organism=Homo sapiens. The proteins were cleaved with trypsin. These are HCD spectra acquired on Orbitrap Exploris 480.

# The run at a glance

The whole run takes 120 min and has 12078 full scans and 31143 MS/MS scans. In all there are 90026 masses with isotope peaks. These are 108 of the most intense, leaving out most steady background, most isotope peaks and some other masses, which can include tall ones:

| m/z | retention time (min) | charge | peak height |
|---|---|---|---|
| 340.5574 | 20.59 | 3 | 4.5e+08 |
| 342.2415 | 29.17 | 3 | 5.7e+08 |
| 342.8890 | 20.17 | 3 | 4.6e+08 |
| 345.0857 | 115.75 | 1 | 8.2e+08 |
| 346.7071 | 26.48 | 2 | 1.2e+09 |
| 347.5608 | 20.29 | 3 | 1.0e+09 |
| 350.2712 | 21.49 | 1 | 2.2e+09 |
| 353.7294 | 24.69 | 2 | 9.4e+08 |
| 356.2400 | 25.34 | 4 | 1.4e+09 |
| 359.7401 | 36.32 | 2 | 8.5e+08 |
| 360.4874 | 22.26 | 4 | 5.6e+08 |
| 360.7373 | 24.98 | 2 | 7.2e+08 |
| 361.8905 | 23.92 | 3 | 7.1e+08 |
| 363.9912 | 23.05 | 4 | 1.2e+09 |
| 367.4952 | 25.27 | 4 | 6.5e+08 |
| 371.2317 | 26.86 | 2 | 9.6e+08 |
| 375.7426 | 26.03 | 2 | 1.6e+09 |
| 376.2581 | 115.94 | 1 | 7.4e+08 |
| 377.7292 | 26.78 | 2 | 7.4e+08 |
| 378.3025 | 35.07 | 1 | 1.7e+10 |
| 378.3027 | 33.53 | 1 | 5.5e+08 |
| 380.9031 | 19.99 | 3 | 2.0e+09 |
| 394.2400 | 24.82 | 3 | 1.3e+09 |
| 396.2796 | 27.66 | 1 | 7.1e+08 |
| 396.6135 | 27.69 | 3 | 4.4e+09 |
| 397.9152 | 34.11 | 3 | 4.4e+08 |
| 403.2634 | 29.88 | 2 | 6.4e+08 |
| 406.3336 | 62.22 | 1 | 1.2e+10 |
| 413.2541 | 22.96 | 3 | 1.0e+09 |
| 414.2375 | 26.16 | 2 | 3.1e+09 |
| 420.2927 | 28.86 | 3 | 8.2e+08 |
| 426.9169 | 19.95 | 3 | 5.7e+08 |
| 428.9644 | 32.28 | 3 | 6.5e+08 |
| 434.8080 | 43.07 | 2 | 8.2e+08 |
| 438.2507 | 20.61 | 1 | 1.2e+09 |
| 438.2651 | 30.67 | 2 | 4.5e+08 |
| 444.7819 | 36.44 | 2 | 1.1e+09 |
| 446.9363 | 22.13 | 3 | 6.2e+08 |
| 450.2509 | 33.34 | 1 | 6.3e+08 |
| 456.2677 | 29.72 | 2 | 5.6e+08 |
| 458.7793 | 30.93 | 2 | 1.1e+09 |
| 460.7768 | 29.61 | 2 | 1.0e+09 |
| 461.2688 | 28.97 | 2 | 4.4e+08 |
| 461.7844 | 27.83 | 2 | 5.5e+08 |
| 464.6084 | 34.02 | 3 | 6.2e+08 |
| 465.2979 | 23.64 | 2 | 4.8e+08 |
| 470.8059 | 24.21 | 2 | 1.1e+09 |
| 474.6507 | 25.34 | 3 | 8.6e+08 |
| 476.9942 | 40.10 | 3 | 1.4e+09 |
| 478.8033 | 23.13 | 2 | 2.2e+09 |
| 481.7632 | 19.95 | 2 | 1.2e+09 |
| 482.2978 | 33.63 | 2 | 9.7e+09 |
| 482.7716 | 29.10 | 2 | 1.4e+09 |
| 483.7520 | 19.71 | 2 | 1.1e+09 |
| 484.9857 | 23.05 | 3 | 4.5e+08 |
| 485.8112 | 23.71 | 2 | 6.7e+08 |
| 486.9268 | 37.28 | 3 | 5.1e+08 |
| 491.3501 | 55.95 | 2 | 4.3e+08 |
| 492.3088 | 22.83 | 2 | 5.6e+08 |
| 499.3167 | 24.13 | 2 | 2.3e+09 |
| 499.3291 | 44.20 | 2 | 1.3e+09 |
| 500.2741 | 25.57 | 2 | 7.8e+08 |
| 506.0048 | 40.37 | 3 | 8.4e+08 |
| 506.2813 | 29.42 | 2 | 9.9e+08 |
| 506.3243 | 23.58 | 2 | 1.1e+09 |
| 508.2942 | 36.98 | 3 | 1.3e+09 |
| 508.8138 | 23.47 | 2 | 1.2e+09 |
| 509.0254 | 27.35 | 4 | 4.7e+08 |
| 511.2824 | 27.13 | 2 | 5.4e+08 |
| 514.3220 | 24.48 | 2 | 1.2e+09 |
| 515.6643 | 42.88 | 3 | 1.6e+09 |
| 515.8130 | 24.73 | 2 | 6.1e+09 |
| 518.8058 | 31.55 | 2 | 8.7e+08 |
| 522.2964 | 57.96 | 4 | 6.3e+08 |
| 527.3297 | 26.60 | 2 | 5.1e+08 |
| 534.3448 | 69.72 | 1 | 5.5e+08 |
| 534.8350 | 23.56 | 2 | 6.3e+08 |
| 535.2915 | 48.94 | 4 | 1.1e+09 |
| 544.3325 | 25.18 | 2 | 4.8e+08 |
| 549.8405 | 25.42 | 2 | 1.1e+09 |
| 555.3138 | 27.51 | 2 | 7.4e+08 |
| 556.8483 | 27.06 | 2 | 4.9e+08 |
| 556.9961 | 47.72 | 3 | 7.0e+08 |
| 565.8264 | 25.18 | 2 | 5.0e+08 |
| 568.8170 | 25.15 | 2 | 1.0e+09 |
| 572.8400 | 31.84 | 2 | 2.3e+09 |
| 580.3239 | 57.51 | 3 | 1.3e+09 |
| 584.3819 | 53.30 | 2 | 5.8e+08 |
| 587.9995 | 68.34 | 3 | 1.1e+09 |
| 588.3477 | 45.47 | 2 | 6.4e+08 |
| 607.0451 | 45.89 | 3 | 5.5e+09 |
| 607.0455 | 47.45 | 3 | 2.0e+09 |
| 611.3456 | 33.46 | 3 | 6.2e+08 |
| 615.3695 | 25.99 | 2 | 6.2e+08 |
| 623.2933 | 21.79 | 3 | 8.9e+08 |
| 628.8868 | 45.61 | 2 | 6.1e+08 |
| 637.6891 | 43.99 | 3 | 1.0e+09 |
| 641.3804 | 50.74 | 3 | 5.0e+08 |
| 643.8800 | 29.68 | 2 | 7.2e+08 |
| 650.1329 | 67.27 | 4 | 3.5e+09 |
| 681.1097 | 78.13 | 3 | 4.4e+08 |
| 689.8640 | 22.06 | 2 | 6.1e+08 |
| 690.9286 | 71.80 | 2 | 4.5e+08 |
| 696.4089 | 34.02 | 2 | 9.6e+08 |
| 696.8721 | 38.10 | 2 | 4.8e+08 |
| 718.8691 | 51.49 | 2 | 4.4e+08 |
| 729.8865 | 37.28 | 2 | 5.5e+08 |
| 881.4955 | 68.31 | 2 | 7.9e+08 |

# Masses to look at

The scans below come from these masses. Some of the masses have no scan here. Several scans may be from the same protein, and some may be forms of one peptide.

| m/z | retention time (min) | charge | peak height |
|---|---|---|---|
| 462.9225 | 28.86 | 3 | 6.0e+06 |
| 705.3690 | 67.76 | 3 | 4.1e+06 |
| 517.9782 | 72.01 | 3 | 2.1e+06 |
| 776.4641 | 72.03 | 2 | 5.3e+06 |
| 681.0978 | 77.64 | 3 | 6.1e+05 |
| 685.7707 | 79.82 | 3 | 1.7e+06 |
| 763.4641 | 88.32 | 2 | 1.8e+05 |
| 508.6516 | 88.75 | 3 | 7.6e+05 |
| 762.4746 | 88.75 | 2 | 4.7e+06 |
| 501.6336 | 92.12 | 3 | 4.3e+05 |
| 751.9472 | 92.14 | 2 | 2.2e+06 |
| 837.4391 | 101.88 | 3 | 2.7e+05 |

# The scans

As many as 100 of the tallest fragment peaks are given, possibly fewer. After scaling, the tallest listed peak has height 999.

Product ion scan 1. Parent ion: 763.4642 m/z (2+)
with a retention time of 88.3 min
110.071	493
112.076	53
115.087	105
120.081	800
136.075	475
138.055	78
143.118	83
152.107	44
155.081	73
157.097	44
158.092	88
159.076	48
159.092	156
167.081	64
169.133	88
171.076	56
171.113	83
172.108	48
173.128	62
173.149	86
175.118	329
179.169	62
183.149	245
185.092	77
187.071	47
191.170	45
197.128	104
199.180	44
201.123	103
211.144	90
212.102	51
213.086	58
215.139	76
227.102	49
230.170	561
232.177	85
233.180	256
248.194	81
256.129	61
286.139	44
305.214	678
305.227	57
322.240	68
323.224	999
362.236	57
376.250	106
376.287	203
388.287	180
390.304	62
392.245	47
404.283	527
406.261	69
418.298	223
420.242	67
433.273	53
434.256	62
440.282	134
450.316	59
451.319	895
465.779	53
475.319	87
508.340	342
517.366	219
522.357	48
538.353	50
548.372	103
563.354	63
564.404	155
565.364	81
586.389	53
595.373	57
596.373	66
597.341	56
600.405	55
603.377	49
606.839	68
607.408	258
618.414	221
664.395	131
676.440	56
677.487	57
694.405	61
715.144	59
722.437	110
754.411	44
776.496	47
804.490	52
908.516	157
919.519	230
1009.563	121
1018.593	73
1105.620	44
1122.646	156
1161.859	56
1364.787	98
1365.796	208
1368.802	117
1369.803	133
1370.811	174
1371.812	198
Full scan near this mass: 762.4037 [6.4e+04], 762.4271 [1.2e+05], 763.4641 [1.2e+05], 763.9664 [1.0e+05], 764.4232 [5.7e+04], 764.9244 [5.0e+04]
Fragment matches: y1 = 451.319; whole tag = 305.214; b1 = 404.283; y2 = 508.340; y3 = 607.408; b5 = 919.519; b3 = 618.414; b2 = 517.366; a1 = 376.287; y5 = 908.516; imm. W = 159.092; y7 = 1122.646; y6 = 1009.563; y4 = 722.437; b6 = 1018.593; b3-H2O = 600.405; b4 = 804.490; a4 = 776.496; y7-NH3 = 1105.620
Peptide call: (tmtpro)-VLTWDVGK(tmtpro)
How sure: 0.99
Protein: AP-3 complex subunit mu-1 (AP3M1, Q9Y2T2)

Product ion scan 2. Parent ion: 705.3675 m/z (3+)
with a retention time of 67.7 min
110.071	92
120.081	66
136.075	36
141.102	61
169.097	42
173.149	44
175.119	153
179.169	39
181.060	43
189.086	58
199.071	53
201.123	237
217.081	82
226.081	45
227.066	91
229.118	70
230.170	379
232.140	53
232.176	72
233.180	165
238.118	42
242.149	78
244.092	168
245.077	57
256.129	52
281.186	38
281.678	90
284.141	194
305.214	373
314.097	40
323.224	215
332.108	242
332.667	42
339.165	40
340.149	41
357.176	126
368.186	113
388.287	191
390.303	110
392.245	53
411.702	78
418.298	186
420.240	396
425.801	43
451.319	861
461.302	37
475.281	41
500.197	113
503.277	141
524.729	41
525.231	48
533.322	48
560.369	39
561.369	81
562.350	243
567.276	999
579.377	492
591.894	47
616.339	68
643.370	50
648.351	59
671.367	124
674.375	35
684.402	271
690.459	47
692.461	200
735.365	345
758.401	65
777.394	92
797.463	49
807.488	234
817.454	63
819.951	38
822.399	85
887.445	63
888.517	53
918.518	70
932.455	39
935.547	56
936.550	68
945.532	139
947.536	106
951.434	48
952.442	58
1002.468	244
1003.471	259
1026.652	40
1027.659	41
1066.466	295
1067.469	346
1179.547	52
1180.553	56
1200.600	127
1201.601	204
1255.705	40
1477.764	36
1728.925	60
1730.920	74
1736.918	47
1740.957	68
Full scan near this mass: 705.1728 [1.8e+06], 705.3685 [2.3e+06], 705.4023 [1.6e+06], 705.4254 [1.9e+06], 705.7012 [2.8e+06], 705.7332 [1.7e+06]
Fragment matches: b2 = 567.276; y1 = 451.319; y2 = 579.377; b1 = 420.240; whole tag = 305.214; b7 13C = 1067.469; b4 = 735.365; b7 = 1066.466; b7-CH4SO 13C = 1003.471; b7-CH4SO = 1002.468; y2-NH3 = 562.350; int(SED) = 332.108; y4 = 807.488; y3 = 692.461; b2-CH4SO = 503.277; int(DLQ) = 357.176; b4-CH4SO = 671.367; int(PASED) = 500.197; y2-NH3++ = 281.678; b5 = 822.399; y2-H2O = 561.369; y5-NH3 = 918.518; b5-CH4SO = 758.401; b6-CH4SO = 887.445; b6 13C = 952.442; b8 13C = 1180.553; y5 = 935.547; a1 = 392.245; int(PAS) = 256.129; b8 = 1179.547; b6 = 951.434; int(PAS-H2O) = 238.118; int(SED-H2O) = 314.097
Peptide call: (tmtpro)-DM(ox)PASEDLQDLQK(tmtpro)
How sure: 0.99
Protein: Selenoprotein P (SELENOP, P49908)

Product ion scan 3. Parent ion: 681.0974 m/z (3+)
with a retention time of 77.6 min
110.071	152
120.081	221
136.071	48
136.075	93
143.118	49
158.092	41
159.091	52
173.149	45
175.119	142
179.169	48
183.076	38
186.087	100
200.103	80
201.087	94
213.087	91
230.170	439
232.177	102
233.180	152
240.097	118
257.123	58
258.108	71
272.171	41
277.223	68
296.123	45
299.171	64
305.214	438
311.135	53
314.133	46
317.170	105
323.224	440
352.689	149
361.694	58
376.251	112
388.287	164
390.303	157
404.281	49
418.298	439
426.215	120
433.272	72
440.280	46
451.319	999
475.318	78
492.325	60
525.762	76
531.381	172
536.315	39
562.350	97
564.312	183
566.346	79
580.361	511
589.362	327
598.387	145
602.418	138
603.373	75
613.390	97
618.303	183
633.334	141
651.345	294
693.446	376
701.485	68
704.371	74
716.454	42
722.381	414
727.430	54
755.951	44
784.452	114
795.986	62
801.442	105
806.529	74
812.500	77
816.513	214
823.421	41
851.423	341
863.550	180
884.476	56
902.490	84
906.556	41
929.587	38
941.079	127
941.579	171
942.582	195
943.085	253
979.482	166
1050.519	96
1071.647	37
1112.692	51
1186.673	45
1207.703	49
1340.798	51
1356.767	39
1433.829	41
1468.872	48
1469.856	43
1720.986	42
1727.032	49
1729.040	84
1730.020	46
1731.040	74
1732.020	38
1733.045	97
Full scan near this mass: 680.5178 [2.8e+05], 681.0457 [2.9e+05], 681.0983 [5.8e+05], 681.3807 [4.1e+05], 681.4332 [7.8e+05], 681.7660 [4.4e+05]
Fragment matches: y1 = 451.319; b1 = 418.298; whole tag = 305.214; b5 = 816.513; b2 = 531.381; a1 = 390.303; b3 = 602.418; y5++ = 613.390; y2 = 566.346; y9++ = 812.500; b4 = 701.485; b9++ = 795.986; y4 = 1112.692; y6 = 1340.798; y8++ = 755.951
Peptide call: (tmtpro)-IIAVDINK(tmtpro)DK(tmtpro)
How sure: 0.99
Protein: All-trans-retinol dehydrogenase [NAD(+)] ADH1B (ADH1B, P00325) (or a close relative)

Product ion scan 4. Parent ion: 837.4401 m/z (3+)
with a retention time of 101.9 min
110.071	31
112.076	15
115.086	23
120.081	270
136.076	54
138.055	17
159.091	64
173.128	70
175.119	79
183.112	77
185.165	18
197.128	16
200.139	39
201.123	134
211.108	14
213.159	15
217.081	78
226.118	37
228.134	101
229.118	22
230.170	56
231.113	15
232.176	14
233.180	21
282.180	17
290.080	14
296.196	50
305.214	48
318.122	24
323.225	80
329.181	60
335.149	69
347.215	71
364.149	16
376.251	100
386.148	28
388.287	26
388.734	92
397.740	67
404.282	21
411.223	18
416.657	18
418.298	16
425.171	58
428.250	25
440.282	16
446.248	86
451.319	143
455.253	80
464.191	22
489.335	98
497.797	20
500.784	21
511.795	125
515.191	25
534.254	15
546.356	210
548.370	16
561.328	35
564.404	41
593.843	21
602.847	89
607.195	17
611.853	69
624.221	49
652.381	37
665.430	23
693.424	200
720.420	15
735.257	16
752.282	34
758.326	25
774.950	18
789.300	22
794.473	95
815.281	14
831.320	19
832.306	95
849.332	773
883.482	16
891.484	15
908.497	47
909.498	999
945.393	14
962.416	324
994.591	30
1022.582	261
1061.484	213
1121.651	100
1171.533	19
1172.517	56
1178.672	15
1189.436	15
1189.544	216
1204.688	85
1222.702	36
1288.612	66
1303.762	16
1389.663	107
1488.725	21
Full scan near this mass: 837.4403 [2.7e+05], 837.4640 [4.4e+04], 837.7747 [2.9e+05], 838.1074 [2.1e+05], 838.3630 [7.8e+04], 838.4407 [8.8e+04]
Fragment matches: b6 = 909.498; y6 = 849.332; y7 = 962.416; imm. F = 120.081; b7 = 1022.582; y9 = 1189.544; y8 = 1061.484; b3 = 546.356; b4 = 693.424; int(VT) = 201.123; y11 = 1389.663; int(VQ) = 228.134; b8 = 1121.651; b1 = 376.251; b2 = 489.335; b5 = 794.473; y6-NH3 = 832.306; b9-H2O = 1204.688; y1 = 175.119; int(TD) = 217.081; int(VT-H2O) = 183.112; int(VT-CO) = 173.128; y2 = 335.149; y10 = 1288.612; int(TVQ) = 329.181; y6++ = 425.171; y9-NH3 = 1172.517; y4 = 624.221; whole tag = 305.214; int(VQ-CO) = 200.139; int(PQ) = 226.118; b9 = 1222.702; y5 = 752.282; a7 = 994.591; int(PQC(cam)) = 386.148; int(VTVQ) = 428.250; int(PQC(cam)E) = 515.191; y2-NH3 = 318.122; a4 = 665.430; int(DI) = 229.118; y3 = 464.191; y12 = 1488.725; y9-H2O = 1171.533; y6-H2O = 831.320; int(IV-CO) = 185.165; y6-NH3++ = 416.657; y4-NH3 = 607.195; int(FTD) = 364.149; b10-H2O = 1303.762; y5-NH3 = 735.257; int(IV) = 213.159; b6-H2O = 891.484; y7-NH3 = 945.393; int(C(cam)E) = 290.080
Peptide call: (tmtpro)-ALGFTDIVTVQVLPQC(cam)EC(cam)R
How sure: 0.99
Protein: Integrin beta-2 (ITGB2, P05107)

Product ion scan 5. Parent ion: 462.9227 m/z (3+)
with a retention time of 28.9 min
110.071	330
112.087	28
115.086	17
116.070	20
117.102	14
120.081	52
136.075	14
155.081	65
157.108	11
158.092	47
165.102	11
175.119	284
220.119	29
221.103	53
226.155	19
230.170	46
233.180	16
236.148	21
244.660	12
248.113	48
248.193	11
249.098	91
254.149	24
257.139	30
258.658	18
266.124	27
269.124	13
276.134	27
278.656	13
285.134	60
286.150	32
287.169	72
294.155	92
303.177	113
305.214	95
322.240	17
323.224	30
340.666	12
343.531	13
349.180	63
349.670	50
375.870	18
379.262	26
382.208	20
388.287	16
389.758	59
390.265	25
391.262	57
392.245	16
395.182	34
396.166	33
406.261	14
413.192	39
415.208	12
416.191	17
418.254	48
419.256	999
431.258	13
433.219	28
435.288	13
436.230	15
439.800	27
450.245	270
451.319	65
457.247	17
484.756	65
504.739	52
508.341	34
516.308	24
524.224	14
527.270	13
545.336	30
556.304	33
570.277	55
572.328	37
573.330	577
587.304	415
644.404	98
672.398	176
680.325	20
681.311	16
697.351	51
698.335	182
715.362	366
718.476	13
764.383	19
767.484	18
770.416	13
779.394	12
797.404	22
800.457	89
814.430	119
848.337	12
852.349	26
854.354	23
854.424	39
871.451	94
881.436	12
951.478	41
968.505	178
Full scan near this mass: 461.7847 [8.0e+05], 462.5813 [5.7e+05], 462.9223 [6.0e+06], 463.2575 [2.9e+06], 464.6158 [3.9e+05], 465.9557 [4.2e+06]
Fragment matches: b1 = 419.256; b3 = 573.330; y4 = 587.304; y5 = 715.362; imm. H = 110.071; y1 = 175.119; y3 = 450.245; y5-NH3 = 698.335; y8 = 968.505; b4 = 672.398; y6 = 814.430; y2 = 303.177; a4 = 644.404; whole tag = 305.214; y7 = 871.451; y4++ = 294.155; b5 = 800.457; y8++ = 484.756; int(PG) = 155.081; int(HF) = 285.134; a1 = 391.262; y4-NH3 = 570.277; imm. F = 120.081; y5-NH3++ = 349.670; y1-NH3 = 158.092; y8-NH3 = 951.478; int(QHF) = 413.192; y7-NH3 = 854.424; b3-NH3 = 556.304; y2-NH3 = 286.150; a3 = 545.336; int(HF-CO) = 257.139; imm. R-NH3 = 112.087; y3-NH3 = 433.219; int(FQ) = 276.134; int(QH) = 266.124; b2 = 516.308; int(PGV) = 254.149; y6-NH3 = 797.404; int(PGVQ) = 382.208; parent-NH3+++ = 457.247; y7++ = 436.230; y1-H2O = 157.108
Peptide call: (tmtpro)-NPGVQHFQR
How sure: 0.99
Protein: LHFPL tetraspan subfamily member 2 protein (LHFPL2, Q6ZUX7)

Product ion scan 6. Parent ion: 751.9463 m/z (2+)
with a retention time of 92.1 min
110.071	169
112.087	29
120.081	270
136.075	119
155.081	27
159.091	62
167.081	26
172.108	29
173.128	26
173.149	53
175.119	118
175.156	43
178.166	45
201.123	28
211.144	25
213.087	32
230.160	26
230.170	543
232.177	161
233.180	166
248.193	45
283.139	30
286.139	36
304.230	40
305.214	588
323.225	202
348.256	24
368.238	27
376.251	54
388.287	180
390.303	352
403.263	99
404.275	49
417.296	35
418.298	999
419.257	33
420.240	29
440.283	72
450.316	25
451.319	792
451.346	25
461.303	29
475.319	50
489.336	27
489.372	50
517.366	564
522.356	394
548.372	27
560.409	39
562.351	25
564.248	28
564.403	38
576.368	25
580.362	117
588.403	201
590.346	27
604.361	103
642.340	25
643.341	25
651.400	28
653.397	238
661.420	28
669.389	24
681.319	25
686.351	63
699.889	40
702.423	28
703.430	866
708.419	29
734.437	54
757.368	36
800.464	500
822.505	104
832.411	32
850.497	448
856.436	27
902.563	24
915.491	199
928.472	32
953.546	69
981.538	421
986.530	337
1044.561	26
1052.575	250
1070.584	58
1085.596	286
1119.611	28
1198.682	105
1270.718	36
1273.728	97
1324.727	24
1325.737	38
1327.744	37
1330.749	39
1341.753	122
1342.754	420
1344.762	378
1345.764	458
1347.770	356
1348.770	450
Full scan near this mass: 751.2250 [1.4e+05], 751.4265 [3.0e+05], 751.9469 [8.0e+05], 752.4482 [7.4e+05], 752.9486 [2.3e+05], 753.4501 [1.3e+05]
Fragment matches: b1 = 418.298; b4 = 703.430; y1 = 451.319; whole tag = 305.214; b2 = 517.366; y4 = 800.464; b5 = 850.497; b6 = 981.538; y2 = 522.356; a1 = 390.303; y6 = 986.530; y7 = 1085.596; imm. F = 120.081; b7 = 1052.575; y3 = 653.397; b3 = 588.403; y5 = 915.491; a5 = 822.505; a6 = 953.546; a2 = 489.372; a3 = 560.409; int(VAD) = 286.139
Peptide call: (tmtpro)-LVADFMAK(tmtpro)
How sure: 0.99
Protein: All-trans-retinol dehydrogenase [NAD(+)] ADH1B (ADH1B, P00325) (or a close relative)

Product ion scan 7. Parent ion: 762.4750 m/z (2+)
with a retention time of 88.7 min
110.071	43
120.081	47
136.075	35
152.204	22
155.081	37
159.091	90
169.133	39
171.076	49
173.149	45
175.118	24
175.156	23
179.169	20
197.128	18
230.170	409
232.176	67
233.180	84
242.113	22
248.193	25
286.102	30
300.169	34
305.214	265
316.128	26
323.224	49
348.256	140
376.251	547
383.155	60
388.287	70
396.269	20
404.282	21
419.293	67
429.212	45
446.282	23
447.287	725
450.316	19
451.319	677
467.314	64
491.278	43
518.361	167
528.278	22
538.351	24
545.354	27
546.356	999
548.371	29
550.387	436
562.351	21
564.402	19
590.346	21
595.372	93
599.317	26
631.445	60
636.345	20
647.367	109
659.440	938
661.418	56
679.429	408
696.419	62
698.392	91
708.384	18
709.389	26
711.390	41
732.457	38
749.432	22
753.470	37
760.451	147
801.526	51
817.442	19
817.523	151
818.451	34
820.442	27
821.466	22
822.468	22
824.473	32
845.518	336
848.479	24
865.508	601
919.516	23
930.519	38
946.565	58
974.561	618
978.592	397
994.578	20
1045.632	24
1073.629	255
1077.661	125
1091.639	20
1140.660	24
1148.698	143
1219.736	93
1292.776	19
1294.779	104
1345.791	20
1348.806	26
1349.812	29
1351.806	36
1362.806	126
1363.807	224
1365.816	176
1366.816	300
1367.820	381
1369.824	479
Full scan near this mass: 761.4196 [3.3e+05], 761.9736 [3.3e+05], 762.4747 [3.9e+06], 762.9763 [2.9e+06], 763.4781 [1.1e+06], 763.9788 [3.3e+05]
Fragment matches: b3 = 546.356; b4 = 659.440; b2 = 447.287; y1 = 451.319; b6 = 974.561; y4 = 865.508; b1 = 376.251; y2 = 550.387; y3 = 679.429; y5 = 978.592; b5 = 845.518; whole tag = 305.214; b7 = 1073.629; a3 = 518.361; a5 = 817.523; y7 = 1148.698; a1 = 348.256; y6 = 1077.661; imm. W = 159.091; a2 = 419.293; a4 = 631.445; a6 = 946.565; y3-H2O = 661.418; int(LWE) = 429.212; parent-H2O++ = 753.470; int(LW) = 300.169; int(WE) = 316.128; y4-NH3 = 848.479; a7 = 1045.632; int(VLWE) = 528.278
Peptide call: (tmtpro)-AAVLWEVK(tmtpro)
How sure: 0.99
Protein: All-trans-retinol dehydrogenase [NAD(+)] ADH1B (ADH1B, P00325)

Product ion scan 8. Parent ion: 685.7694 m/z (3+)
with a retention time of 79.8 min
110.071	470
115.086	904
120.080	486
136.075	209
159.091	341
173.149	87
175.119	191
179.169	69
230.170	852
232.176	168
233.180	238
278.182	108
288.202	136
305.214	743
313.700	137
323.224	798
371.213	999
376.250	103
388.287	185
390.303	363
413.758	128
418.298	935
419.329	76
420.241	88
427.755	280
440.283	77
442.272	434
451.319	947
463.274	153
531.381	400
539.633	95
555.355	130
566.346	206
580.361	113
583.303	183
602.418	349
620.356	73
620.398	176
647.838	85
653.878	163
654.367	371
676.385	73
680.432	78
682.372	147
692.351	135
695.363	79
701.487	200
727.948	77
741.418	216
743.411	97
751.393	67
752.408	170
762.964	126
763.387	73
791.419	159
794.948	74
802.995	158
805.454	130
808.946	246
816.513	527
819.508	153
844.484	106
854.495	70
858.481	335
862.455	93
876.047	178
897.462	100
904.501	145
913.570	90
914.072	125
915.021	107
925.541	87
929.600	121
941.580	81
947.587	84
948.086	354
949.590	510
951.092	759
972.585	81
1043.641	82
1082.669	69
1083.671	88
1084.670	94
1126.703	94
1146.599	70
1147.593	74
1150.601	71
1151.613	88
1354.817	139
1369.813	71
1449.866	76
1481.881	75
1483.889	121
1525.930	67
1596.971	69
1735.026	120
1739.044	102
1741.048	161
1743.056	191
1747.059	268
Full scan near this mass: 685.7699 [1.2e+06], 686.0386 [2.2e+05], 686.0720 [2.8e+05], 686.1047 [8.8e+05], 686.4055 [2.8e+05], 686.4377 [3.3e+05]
Fragment matches: no assignments
Peptide call: unidentified

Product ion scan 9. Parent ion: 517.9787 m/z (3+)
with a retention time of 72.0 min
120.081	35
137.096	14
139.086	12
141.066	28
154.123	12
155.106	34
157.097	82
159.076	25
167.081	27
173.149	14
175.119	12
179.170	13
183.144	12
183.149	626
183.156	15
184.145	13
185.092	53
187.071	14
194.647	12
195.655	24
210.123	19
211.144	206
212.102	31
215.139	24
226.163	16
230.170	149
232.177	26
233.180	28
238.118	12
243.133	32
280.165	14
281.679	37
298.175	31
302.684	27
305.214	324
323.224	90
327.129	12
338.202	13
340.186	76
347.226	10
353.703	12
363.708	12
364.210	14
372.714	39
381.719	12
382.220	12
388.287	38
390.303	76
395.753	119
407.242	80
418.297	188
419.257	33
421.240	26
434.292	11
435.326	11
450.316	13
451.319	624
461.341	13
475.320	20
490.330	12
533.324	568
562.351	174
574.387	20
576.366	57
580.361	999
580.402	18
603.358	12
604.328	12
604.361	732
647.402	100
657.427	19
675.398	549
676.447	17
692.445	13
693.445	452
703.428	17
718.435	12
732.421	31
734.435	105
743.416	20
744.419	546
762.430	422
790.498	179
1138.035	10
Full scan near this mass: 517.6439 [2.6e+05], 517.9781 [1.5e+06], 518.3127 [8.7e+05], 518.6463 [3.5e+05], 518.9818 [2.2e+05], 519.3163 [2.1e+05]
Fragment matches: y2 = 580.361; b3 = 604.361; int(PL-CO) = 183.149; y1 = 451.319; b2 = 533.324; b4 = 675.398; b5-H2O = 744.419; y3 = 693.445; b5 = 762.430; whole tag = 305.214; int(PL) = 211.144; b1 = 418.297; y4 = 790.498; y2-H2O = 562.351; y4++ = 395.753; a5 = 734.435; a4 = 647.402; int(SP-CO) = 157.097; a1 = 390.303; int(PLE) = 340.186; a3 = 576.366; int(SP) = 185.092; y2-H2O++ = 281.679; int(LE) = 243.133; int(SPL) = 298.175; int(AS-H2O) = 141.066; int(SP-H2O) = 167.081; int(AS) = 159.076; int(LE-CO) = 215.139; y1++ = 226.163; int(DA) = 187.071; int(SPL-H2O) = 280.165; y1-NH3 = 434.292; y3++ = 347.226
Peptide call: (tmtpro)-IDAASPLEK(tmtpro)
How sure: 0.99
Protein: All-trans-retinol dehydrogenase [NAD(+)] ADH1B (ADH1B, P00325) (or a close relative)

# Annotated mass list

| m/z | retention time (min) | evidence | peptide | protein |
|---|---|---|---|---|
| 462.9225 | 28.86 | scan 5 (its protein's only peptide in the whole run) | (tmtpro)-NPGVQHFQR | LHFPL2 (rests on one peptide) |
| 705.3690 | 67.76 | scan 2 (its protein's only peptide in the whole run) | (tmtpro)-DM(ox)PASEDLQDLQK(tmtpro) | SELENOP (rests on one peptide) |
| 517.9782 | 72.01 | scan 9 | (tmtpro)-IDAASPLEK(tmtpro) | ADH1B (or a close relative) |
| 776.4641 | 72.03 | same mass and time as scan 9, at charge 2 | (tmtpro)-IDAASPLEK(tmtpro) | ADH1B (or a close relative) |
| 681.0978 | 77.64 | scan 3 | (tmtpro)-IIAVDINK(tmtpro)DK(tmtpro) | ADH1B (or a close relative) |
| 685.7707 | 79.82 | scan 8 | unassigned | - |
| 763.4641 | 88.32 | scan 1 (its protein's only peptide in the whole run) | (tmtpro)-VLTWDVGK(tmtpro) | AP3M1 (rests on one peptide) |
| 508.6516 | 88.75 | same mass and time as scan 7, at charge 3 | (tmtpro)-AAVLWEVK(tmtpro) | ADH1B |
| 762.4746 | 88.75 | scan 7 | (tmtpro)-AAVLWEVK(tmtpro) | ADH1B |
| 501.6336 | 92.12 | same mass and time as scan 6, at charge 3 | (tmtpro)-LVADFMAK(tmtpro) | ADH1B (or a close relative) |
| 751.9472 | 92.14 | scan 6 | (tmtpro)-LVADFMAK(tmtpro) | ADH1B (or a close relative) |
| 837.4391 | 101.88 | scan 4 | (tmtpro)-ALGFTDIVTVQVLPQC(cam)EC(cam)R | ITGB2 |

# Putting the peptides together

- Scans 3, 6, 7 and 9: 4 peptides of All-trans-retinol dehydrogenase [NAD(+)] ADH1B (ADH1B, P00325). These scans cover residues 12-19, 161-169, 220-229 and 332-339 of its 375 residues. 3 of the peptides could also come from a close relative.